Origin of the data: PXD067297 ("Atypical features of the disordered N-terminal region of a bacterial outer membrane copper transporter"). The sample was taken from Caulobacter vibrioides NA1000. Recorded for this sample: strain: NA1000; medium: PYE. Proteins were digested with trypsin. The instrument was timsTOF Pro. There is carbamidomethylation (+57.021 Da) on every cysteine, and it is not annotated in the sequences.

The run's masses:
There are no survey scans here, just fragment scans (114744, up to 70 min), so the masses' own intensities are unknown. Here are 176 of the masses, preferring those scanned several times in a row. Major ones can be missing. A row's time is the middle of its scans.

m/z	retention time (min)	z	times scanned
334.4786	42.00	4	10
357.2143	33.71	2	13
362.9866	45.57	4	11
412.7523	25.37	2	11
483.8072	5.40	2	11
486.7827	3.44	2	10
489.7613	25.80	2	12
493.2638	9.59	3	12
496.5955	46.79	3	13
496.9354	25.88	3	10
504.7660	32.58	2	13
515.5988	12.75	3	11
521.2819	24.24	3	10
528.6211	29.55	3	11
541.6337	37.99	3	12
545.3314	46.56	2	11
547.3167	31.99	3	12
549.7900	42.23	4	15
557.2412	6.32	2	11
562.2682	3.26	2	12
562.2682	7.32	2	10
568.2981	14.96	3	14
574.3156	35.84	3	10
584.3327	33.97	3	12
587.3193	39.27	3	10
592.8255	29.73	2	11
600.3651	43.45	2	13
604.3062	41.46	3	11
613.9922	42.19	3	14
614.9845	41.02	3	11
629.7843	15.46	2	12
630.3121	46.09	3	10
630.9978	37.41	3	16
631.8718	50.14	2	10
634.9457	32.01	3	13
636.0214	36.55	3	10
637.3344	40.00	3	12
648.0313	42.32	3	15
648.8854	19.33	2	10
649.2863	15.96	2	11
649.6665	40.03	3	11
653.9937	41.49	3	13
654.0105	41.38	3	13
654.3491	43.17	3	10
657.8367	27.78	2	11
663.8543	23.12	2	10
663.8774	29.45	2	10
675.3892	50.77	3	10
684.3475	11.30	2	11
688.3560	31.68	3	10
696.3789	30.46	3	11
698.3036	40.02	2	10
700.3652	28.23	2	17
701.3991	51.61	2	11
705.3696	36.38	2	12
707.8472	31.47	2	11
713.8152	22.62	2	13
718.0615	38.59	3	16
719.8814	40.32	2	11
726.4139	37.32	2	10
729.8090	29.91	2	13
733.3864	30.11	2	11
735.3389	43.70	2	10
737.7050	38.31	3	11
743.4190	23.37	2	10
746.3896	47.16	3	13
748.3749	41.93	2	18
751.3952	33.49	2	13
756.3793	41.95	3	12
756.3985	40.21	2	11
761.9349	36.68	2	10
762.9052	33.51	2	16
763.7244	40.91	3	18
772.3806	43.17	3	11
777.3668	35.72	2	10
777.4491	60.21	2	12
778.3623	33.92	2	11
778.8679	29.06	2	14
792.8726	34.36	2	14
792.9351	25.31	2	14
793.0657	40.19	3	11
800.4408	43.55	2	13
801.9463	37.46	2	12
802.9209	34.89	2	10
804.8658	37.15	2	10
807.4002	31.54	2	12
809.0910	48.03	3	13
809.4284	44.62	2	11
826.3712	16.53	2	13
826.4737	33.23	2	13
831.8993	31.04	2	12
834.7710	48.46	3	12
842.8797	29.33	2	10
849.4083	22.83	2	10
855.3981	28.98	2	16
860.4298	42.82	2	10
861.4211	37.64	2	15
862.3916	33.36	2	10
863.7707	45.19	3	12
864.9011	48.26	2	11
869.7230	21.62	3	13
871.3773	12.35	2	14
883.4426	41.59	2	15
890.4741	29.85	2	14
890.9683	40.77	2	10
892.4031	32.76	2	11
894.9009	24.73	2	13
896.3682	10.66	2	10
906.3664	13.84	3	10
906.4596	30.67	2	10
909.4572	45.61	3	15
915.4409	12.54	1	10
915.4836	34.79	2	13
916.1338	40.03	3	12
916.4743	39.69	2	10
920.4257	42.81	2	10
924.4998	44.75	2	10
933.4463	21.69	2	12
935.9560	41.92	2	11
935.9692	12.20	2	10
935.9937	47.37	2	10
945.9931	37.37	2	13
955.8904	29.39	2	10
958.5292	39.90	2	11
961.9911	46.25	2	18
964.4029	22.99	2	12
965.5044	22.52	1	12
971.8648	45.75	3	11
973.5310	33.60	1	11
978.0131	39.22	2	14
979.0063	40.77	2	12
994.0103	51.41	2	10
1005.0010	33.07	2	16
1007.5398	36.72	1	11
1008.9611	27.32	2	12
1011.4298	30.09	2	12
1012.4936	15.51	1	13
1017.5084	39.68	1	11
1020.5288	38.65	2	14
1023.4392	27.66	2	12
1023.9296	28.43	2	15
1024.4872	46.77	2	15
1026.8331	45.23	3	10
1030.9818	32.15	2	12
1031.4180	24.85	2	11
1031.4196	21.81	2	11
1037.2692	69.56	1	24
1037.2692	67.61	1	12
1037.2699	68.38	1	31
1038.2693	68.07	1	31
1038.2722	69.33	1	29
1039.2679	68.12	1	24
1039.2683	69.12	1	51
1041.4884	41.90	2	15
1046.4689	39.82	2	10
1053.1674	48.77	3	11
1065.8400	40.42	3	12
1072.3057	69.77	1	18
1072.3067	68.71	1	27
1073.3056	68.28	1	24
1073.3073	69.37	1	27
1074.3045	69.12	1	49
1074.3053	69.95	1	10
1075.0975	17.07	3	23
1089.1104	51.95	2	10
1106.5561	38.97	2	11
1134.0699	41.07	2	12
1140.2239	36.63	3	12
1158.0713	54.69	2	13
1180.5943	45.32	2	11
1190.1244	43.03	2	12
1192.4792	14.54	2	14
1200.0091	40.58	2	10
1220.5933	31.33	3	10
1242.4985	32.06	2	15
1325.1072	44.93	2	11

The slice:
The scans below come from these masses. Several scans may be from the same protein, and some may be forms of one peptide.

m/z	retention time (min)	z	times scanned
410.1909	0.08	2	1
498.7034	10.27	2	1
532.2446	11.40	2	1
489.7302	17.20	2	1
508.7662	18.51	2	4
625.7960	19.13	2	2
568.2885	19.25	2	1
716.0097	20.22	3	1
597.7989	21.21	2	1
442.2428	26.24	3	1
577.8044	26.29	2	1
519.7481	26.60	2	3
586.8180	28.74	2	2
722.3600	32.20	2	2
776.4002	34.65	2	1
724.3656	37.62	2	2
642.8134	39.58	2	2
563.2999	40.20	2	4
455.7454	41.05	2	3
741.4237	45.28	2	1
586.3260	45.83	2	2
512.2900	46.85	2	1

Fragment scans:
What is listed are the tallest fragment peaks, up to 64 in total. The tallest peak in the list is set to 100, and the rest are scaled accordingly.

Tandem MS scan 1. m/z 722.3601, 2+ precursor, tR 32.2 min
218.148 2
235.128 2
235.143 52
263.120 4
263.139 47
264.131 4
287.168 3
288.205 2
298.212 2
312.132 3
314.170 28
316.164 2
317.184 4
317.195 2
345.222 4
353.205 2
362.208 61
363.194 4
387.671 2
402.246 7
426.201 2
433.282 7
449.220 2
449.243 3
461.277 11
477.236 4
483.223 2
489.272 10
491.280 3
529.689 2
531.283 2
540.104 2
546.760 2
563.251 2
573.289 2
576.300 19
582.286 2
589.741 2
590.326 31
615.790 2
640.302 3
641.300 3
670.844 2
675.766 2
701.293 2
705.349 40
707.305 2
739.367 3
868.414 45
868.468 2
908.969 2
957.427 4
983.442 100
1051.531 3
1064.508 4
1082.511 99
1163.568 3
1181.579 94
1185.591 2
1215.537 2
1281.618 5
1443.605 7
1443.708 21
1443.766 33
Plausible peptides:
1. YVVVDYDTSGGLR	almost certain, 99%
Assignments: a2 235.143, b2 263.139, y2 288.205, internal-VVV 298.212, internal-VVD 314.170, y3 345.222, b3 362.208, y4 402.246, y8-NH3++ 426.201, a4 433.282, b4 461.277, internal-VVDY 477.236, y9-H2O++ 483.223, y5 489.272, b5 576.300, y11-H2O++ 582.286, y6 590.326, y7 705.349, b6 739.367, y8 868.414, y9 983.442, y10-H2O 1064.508, y10 1082.511, y11-H2O 1163.568, y11 1181.579, precursor 1443.708

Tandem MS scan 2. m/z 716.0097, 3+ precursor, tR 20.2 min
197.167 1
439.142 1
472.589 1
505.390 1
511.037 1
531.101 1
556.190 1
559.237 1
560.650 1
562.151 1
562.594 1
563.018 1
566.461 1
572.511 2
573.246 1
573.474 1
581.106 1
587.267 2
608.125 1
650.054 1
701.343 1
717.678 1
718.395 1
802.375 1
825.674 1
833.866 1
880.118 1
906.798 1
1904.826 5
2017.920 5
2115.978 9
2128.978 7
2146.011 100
Plausible peptides: unassigned

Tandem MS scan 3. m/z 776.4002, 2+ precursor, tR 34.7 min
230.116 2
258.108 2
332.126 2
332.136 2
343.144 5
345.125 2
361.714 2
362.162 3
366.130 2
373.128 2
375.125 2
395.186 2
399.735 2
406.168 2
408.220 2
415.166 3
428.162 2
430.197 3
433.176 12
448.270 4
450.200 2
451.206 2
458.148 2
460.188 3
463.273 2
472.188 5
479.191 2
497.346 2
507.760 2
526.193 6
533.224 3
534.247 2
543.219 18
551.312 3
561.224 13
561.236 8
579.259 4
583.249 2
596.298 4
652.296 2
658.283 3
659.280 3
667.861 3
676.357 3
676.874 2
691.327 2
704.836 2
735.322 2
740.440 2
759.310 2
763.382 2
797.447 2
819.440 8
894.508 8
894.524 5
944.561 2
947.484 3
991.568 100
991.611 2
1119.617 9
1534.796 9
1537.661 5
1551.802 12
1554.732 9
Plausible peptides:
1. AEMTQPPGPLNGLAR	almost certain, 99%
Assignments: b3 332.126, b4-H2O 415.166, b4 433.176, b5-H2O 543.219, b5 561.236, b6 658.283, y13++ 676.357, y7 740.440, y8 797.447, y9 894.508, y10 991.568, y11 1119.617

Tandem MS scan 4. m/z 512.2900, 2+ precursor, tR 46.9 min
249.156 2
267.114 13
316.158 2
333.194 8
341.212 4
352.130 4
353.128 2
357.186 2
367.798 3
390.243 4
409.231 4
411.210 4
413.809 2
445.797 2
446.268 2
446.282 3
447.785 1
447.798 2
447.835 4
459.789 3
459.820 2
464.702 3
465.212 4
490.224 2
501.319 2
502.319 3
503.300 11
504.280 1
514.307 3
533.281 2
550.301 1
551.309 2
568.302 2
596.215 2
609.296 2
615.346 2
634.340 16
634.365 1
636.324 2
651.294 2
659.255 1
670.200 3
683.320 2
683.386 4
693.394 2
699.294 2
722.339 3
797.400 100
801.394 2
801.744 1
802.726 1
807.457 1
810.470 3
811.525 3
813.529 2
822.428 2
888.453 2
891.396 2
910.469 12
Plausible peptides:
1. LLYMGLWK	almost certain, 99%
Assignments: y2 333.194, b3 390.243, y3 446.282, y4 503.300, y5 634.340, y6 797.400, y7 910.469

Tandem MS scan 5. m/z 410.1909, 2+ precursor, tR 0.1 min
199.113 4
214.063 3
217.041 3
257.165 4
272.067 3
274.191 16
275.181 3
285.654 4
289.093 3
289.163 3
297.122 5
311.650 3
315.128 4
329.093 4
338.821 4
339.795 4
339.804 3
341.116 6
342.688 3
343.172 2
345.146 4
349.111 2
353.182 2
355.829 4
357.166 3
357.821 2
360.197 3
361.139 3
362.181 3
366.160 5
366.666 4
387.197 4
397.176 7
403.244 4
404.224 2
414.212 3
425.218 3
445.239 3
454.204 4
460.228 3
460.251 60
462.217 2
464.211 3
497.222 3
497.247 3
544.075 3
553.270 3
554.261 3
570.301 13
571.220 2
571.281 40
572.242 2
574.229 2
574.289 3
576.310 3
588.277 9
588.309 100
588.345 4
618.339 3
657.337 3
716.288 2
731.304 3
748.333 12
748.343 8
Plausible peptides:
1. ACQGEVR	almost certain, 98%
Assignments: b2-H2O 214.063, y2-NH3 257.165, y2 274.191, y5-H2O++ 285.654, internal-QGE 315.128, y6-NH3++ 366.160, y4 460.251, y5-H2O 570.301, y5-NH3 571.281, y5 588.309, y6-NH3 731.304, y6 748.343

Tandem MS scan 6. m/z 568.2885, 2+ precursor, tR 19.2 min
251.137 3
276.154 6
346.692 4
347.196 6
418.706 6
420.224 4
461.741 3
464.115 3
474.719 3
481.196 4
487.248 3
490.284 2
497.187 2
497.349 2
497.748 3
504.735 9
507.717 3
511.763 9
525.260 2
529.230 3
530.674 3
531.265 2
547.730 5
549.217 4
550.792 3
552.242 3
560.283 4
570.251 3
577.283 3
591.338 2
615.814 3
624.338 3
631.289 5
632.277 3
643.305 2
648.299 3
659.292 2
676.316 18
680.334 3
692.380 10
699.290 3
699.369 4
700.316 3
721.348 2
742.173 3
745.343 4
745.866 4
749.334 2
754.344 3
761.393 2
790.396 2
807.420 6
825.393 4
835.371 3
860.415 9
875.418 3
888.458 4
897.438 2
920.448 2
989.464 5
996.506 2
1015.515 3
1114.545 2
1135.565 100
Plausible peptides:
1. RGDEAFLAEK	almost certain, 99%
Assignments: y2 276.154, y3 347.196, b5 529.230, b6-NH3 659.292, b6 676.316, y7-NH3 790.396, y7 807.420, b8 860.415, b9 989.464, precursor 1135.565

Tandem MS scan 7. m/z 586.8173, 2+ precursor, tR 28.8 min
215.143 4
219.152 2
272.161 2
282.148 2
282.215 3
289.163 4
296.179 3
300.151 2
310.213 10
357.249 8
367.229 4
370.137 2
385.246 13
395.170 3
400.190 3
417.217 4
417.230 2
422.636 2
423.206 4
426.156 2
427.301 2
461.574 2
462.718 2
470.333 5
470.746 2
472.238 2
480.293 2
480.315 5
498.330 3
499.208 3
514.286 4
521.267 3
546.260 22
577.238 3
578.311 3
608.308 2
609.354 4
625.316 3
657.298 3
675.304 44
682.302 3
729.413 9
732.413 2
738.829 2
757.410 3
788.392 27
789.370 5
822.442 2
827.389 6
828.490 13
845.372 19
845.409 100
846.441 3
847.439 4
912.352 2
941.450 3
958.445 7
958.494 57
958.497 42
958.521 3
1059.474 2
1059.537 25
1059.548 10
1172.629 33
Plausible peptides:
1. ITIGLEEQNR	almost certain, 99%
Assignments: b2 215.143, internal-TIG 272.161, y2 289.163, b3-H2O 310.213, a4 357.249, b4-H2O 367.229, b4 385.246, y3-NH3 400.190, y3 417.217, y7++ 423.206, a5 470.333, y8-H2O++ 470.746, b5-H2O 480.315, b5 498.330, y9-H2O++ 521.267, y4 546.260, precursor-NH3++ 578.311, b6-H2O 609.354, y5-H2O 657.298, y5 675.304, y6 788.392, y7-H2O 827.389, y7 845.409, y8-NH3 941.450, y8 958.497, y9 1059.548, precursor 1172.629

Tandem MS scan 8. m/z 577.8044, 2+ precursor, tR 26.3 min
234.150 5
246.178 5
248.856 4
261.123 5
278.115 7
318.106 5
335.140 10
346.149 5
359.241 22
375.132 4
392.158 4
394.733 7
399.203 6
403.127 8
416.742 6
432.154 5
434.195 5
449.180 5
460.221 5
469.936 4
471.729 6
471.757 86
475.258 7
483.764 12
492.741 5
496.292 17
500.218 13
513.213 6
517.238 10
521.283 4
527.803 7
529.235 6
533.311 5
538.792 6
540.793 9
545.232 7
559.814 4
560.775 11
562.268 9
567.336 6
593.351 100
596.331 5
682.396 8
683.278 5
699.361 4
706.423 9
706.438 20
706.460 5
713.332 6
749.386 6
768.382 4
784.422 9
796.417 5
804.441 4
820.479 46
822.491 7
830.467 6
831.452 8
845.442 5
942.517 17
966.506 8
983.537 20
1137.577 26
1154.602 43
Plausible peptides:
1. GNYNLPHAIR	almost certain, 99%
Assignments: b3-NH3 318.106, b3 335.140, y3 359.241, internal-NYN 392.158, b4-NH3 432.154, b4 449.180, y8-NH3++ 483.764, y4 496.292, y9-NH3++ 540.793, b5-NH3 545.232, b5 562.268, y5 593.351, y6 706.438, y7 820.479, y8-NH3 966.506, y8 983.537

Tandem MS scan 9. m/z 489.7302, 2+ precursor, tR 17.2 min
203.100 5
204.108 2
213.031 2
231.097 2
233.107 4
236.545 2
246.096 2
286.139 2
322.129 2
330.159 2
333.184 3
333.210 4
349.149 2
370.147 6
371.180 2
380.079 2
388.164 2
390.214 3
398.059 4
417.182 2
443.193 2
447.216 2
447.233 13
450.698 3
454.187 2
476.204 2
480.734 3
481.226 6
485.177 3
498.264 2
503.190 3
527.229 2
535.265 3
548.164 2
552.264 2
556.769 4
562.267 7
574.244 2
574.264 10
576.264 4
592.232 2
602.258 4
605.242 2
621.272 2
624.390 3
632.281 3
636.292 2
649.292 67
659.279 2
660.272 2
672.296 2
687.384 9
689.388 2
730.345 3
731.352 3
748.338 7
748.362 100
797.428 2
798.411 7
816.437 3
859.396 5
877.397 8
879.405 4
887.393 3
Plausible peptides:
1. TEVSDGGWK	almost certain, 99%
Assignments: a2 203.100, b2 231.097, y3 390.214, y4 447.233, y5 562.267, y6 649.292, y7-H2O 730.345, y7 748.362, y8-H2O 859.396, y8 877.397

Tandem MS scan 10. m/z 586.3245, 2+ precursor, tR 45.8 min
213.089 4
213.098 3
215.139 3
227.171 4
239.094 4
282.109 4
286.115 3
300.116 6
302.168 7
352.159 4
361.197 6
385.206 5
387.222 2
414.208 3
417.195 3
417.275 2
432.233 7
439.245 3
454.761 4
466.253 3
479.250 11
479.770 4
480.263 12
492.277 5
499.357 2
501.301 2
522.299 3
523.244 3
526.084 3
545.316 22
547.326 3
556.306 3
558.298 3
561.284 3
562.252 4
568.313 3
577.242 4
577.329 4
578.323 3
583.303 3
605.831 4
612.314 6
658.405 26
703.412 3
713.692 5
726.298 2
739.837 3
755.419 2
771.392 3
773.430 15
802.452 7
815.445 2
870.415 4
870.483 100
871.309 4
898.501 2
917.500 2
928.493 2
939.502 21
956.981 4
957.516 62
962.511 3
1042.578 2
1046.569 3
Plausible peptides:
1. TLSPDLLAWR	almost certain, 99%
Assignments: internal-PD 213.089, b2 215.139, b3 302.168, y2 361.197, y6++ 387.222, y3 432.233, y4 545.316, precursor-H2O++ 577.329, y5 658.405, y6-H2O 755.419, y6 773.430, y7 870.483, y8-H2O 939.502, y8 957.516

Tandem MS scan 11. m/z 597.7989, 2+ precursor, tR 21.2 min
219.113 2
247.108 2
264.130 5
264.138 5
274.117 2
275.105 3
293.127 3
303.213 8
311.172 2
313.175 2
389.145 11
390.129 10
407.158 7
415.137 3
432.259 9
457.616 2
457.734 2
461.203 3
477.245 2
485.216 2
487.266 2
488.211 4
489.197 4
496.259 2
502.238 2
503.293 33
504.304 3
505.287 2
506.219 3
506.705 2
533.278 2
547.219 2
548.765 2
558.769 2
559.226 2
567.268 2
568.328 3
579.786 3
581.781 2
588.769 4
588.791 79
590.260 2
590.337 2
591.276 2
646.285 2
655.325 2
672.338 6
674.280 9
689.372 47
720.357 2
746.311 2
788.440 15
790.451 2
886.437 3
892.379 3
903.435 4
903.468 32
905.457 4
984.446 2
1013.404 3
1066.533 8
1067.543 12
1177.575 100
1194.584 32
Plausible peptides:
1. QYDVWAEKR	almost certain, 99%
Assignments: a2 264.138, b2-H2O 274.117, b2-NH3 275.105, y2 303.213, b3-H2O 389.145, b3-NH3 390.129, b3 407.158, y3 432.259, b4-H2O 488.211, b4-NH3 489.197, b8-NH3++ 502.238, y4 503.293, b4 506.219, precursor-H2O++ 588.791, y5-NH3 672.338, b5-H2O 674.280, y5 689.372, b6-NH3 746.311, y6 788.440, y7-NH3 886.437, b7 892.379, y7 903.468, y8 1066.533, precursor 1194.584

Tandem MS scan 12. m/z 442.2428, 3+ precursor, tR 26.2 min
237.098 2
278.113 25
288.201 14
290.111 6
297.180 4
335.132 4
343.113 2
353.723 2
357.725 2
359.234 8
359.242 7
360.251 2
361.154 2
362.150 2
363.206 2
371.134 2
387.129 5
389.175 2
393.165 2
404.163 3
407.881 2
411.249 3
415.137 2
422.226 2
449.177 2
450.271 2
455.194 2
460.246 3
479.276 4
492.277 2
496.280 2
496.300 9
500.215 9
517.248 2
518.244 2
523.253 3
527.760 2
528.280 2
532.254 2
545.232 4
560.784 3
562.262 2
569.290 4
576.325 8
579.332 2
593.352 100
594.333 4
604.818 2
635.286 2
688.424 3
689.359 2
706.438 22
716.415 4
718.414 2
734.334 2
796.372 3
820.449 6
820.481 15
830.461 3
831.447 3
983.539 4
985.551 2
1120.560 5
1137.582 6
Compared with scan 8, this peptide measures about 170.11 Da heavier. The peaks in common include scan 8's y3, y4, y5, y6, y7 and y8.
Plausible peptides:
1. AVGNYNLPHAIR	almost certain, 99%
Assignments: internal-NY 278.113, y2 288.201, y5++ 297.180, y6++ 353.723, y3 359.242, internal-GNYN 449.177, y4-NH3 479.276, y8++ 492.277, y4 496.300, y10-NH3++ 569.290, y5-NH3 576.325, y5 593.352, y6 706.438, y7 820.481, y8 983.539, y10-NH3 1137.582

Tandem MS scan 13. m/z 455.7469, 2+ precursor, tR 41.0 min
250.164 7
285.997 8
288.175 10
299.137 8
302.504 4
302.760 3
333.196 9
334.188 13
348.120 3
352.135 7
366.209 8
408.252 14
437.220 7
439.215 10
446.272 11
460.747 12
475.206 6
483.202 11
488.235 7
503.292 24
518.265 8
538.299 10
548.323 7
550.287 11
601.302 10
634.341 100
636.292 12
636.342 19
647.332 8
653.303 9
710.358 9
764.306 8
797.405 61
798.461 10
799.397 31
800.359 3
Relative to scan 4, this peptide measures about 113.09 Da lighter. Recurring here: scan 4's y2, y3, y4, y5 and y6.
Plausible peptides:
1. LYMGLWK	almost certain, 99%
Assignments: y2 333.196, internal-YMG 352.135, y3 446.272, internal-MGLW 488.235, y4 503.292, y5 634.341, y6 797.405

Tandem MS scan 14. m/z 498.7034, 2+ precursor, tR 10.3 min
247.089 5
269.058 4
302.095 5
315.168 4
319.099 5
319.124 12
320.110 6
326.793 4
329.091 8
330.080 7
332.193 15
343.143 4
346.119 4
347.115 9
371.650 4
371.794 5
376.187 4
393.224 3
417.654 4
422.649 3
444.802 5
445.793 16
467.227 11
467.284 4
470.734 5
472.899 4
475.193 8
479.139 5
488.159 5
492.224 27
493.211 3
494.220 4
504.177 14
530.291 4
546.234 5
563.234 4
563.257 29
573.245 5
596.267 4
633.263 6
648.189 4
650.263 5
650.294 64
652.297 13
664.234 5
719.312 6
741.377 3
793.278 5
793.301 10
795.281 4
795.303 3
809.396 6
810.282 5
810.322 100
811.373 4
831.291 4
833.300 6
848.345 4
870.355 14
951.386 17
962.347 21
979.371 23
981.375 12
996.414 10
Plausible peptides:
1. WCSACGQK	almost certain, 99%
Assignments: y3-NH3 315.168, a2 319.124, y3 332.193, internal-CGQ 346.119, b2 347.115, y4-NH3 475.193, internal-CSAC 479.139, y4 492.224, y5-NH3 546.234, y5 563.257, y6-NH3 633.263, y6 650.294, y7-NH3 793.301, y7 810.322

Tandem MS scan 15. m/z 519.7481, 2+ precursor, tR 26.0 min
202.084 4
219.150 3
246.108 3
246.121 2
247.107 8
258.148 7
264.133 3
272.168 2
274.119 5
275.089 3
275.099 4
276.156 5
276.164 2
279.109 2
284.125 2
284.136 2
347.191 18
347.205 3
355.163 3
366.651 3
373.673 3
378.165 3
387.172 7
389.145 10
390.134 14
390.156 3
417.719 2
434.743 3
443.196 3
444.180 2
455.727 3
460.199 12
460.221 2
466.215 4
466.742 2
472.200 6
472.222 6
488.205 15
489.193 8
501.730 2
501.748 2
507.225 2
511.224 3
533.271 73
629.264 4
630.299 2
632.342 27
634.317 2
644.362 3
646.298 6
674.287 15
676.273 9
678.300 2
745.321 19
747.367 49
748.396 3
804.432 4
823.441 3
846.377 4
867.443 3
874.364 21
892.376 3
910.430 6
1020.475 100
Against scan 11, this peptide measures about 156.10 Da lighter. Recurring here: scan 11's b7. Moved by the same mass: that scan's y3 to 276.156 (y2 here), y4 to 347.191 (y3 here), y5 to 533.271 (y4 here), y6 to 632.342 (y5 here), y7 to 747.367 (y6 here).
Plausible peptides:
1. QYDVWAEK	almost certain, 99%
Assignments: y2-H2O 258.148, a2 264.133, b2-H2O 274.119, b2-NH3 275.099, y2 276.156, y3 347.191, internal-YDV 378.165, b3-H2O 389.145, b3-NH3 390.134, internal-DVWA 472.222, b4-NH3 489.193, y4 533.271, y5 632.342, b5-H2O 674.287, b6-H2O 745.321, y6 747.367, b7-H2O 874.364, b7 892.376, y7 910.430

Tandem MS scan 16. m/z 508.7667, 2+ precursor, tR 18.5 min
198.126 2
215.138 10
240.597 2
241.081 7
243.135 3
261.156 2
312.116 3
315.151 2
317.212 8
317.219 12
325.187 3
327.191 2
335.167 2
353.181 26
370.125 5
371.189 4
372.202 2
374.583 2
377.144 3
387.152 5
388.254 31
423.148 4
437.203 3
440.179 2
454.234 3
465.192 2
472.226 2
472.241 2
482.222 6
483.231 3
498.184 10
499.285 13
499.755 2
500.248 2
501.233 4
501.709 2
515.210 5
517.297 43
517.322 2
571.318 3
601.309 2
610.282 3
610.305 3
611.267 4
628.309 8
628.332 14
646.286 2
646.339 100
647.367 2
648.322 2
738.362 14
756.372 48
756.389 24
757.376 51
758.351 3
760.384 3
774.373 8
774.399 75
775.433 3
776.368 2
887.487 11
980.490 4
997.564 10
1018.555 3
Plausible peptides:
1. ELQEEAGLK	almost certain, 99%
Assignments: a2 215.138, b2 243.135, y3 317.219, b3-H2O 353.181, b3 371.189, internal-QEE 387.152, y4 388.254, b4-H2O 482.222, y5-H2O 499.285, precursor-H2O++ 499.755, precursor-NH3++ 500.248, y5 517.297, b5-H2O 611.267, y6-H2O 628.332, y6 646.339, y7-H2O 756.389, y7-NH3 757.376, y7 774.399, y8 887.487

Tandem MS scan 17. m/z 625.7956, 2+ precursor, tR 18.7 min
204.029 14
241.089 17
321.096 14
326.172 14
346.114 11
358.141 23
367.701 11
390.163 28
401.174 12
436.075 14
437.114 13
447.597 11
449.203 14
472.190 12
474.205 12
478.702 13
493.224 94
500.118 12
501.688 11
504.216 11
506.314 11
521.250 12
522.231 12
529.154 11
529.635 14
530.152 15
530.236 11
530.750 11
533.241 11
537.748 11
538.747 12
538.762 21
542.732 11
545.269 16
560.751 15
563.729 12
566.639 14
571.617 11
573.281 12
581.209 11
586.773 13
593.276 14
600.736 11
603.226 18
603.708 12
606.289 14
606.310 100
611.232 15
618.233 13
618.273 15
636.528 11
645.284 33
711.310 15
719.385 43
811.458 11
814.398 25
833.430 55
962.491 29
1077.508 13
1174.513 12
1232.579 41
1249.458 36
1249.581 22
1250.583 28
Plausible peptides:
1. SSNENILGSSDK	almost certain, 99%
Assignments: y5 493.224, y10++ 538.762, y11-H2O++ 573.281, y6 606.310, b6 645.284, y7 719.385, y8 833.430, y9 962.491, precursor 1250.583

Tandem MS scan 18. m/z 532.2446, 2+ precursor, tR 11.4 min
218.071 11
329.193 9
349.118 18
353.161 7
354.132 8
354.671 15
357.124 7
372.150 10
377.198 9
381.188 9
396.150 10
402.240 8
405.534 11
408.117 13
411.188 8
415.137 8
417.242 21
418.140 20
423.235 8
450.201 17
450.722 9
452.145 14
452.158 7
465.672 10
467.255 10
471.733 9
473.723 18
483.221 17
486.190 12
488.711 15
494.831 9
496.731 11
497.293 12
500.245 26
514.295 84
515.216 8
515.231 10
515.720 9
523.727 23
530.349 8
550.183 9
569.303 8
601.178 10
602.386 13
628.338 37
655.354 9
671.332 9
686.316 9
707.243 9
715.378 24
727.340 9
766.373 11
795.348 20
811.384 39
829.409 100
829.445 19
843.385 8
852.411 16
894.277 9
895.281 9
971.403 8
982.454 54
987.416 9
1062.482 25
Plausible peptides:
1. SM[Oxidation]NSNPELR	almost certain, 99%
Assignments: b3 349.118, b4-CH4SO 372.150, y3 417.242, b4-H2O 418.140, b5-CH4SO 486.190, precursor-CH4SO++ 500.245, y4 514.295, precursor-NH3++ 523.727, b5 550.183, y5 628.338, y6 715.378, y7 829.409

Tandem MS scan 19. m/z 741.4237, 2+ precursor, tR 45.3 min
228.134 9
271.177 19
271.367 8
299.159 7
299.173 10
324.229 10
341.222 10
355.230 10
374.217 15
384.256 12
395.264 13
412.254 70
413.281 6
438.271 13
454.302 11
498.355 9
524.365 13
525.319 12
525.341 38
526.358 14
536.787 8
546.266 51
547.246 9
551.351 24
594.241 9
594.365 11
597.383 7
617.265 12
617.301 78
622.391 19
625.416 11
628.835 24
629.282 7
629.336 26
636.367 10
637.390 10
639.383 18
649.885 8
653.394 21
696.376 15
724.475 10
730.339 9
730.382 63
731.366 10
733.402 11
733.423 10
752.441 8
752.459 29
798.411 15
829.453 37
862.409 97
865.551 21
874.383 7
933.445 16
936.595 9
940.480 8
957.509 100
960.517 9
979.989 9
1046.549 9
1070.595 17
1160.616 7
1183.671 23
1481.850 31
Plausible peptides:
1. AGGILIQVIAGDQAR	almost certain, 99%
Assignments: a4 271.177, b4 299.173, y3 374.217, b5 412.254, internal-LIQV 454.302, b6 525.341, y5 546.266, y6 617.301, b7-NH3 636.367, b7 653.394, a8 724.475, y7 730.382, b8 752.459, y8 829.453, b9 865.551, b10 936.595, y9-NH3 940.480, y9 957.509, y10 1070.595, y11 1183.671, precursor 1481.850
Probably co-isolated: GGLPLLAPM[Oxidation]SEVAGR, 2+, precursor 742.40. Ions: b3 228.134, b5 438.271, b6 551.351, b7 622.391, y8 862.409, y9 933.445

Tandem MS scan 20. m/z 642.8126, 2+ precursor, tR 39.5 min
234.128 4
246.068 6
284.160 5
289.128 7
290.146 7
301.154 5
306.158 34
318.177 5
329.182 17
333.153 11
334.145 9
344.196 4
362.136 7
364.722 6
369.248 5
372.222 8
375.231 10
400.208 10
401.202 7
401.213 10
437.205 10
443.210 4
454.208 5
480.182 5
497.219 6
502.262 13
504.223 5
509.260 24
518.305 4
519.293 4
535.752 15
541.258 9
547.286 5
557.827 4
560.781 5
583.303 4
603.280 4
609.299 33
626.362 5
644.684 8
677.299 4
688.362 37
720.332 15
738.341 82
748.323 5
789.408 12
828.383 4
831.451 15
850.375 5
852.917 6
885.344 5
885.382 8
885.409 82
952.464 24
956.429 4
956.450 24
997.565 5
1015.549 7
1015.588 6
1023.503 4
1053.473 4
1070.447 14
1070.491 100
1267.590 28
Plausible peptides:
1. TLNAFETAFDR	almost certain, 99%
Assignments: y2 290.146, b3 329.182, internal-NAF 333.153, y7++ 443.210, a5 519.293, y9++ 535.752, b5 547.286, y5 609.299, y6-H2O 720.332, y6 738.341, y7 885.409, y8 956.450, y9-NH3 1053.473, y9 1070.491

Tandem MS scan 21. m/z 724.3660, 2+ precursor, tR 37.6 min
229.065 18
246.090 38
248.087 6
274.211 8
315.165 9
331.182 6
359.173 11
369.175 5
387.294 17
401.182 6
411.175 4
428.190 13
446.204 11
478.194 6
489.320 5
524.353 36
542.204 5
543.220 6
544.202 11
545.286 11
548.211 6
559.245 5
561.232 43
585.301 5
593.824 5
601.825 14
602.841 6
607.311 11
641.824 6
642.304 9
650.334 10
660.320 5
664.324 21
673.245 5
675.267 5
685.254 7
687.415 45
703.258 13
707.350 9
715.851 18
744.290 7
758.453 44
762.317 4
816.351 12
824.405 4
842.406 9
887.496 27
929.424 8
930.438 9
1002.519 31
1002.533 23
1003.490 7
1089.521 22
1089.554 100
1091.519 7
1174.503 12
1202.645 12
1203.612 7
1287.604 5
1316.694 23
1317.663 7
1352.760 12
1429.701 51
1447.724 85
Plausible peptides: none found

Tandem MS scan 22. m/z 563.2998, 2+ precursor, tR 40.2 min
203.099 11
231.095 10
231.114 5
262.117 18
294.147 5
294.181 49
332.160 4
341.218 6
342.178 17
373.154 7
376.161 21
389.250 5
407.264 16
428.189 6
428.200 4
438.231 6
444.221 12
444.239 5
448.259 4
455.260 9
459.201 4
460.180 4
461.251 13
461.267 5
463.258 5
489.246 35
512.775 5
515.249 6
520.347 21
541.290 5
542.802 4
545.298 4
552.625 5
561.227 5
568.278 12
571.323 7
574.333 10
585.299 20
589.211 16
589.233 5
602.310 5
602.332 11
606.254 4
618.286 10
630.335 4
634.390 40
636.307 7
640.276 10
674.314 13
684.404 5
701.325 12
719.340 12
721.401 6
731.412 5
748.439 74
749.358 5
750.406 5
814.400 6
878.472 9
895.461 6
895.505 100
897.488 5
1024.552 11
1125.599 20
Plausible peptides:
1. TEFNNLIFK	almost certain, 99%
Assignments: a2 203.099, b2 231.095, internal-FN 262.117, y2 294.181, internal-NLI 341.218, internal-NNL 342.178, internal-FNN 376.161, y3 407.264, y7++ 448.259, internal-NNLI 455.260, internal-FNNL 489.246, y8++ 512.775, y4 520.347, b5-NH3 589.233, b5 606.254, y5 634.390, b6-H2O 701.325, b6 719.340, y6-NH3 731.412, y6 748.439, b7-H2O 814.400, y7-NH3 878.472, y7 895.505, y8 1024.552, precursor 1125.599

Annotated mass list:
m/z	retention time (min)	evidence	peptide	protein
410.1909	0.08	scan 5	ACQGEVR	hisC1
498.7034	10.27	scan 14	WCSACGQK	NAD(+) diphosphatase (A0A0H3C5J2)
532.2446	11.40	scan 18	SM[Oxidation]NSNPELR	Uncharacterized protein (A0A0H3C3T1)
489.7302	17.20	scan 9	TEVSDGGWK	NAD(+) diphosphatase (A0A0H3C5J2)
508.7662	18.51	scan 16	ELQEEAGLK	NAD(+) diphosphatase (A0A0H3C5J2)
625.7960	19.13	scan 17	SSNENILGSSDK	hisC1
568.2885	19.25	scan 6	RGDEAFLAEK	NAD(+) diphosphatase (A0A0H3C5J2)
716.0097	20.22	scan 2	unlabelled	-
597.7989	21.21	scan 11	QYDVWAEKR	Uncharacterized protein (A0A0H3C3T1)
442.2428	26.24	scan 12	AVGNYNLPHAIR	hisC1
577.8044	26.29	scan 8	GNYNLPHAIR	hisC1
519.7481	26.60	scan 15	QYDVWAEK	Uncharacterized protein (A0A0H3C3T1)
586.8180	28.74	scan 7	ITIGLEEQNR	hisC1
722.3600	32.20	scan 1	YVVVDYDTSGGLR	hslO
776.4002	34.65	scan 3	AEMTQPPGPLNGLAR	EcsC family protein (A0A0H3CAB3)
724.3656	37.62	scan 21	unlabelled	-
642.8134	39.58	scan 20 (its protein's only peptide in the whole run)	TLNAFETAFDR	Uncharacterized protein (A0A0H3C9F9) (rests on one peptide)
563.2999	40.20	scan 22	TEFNNLIFK	Uncharacterized protein (A0A0H3C3T1)
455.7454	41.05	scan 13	LYMGLWK	NAD(+) diphosphatase (A0A0H3C5J2)
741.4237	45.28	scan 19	AGGILIQVIAGDQAR	hslO
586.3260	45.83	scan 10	TLSPDLLAWR	EcsC family protein (A0A0H3CAB3)
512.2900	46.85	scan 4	LLYMGLWK	NAD(+) diphosphatase (A0A0H3C5J2)

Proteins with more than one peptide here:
- Scans 1 and 19: 2 peptides of 33 kDa chaperonin (hslO, B8GYL6). These scans cover residues 85-97 and 187-201 of its 302 residues.
- Scans 3 and 10: 2 peptides of EcsC family protein (CCNA_01786, A0A0H3CAB3). These scans cover residues 2-26 of its 246 residues.
- Scans 4, 6, 9, 13, 14 and 16: 6 peptides of NAD(+) diphosphatase (CCNA_00267, A0A0H3C5J2). These scans cover residues 22-31, 82-89, 148-164 and 225-233 of its 313 residues.
- Scans 5, 7, 8, 12 and 17: 5 peptides of Histidinol-phosphate aminotransferase 1 (hisC1, Q9A671). These scans cover residues 29-40, 118-124 and 326-347 of its 359 residues.
- Scans 11, 15, 18 and 22: 4 peptides of Uncharacterized protein (CCNA_00111, A0A0H3C3T1). These scans cover residues 177-185 and 187-204 of its 248 residues.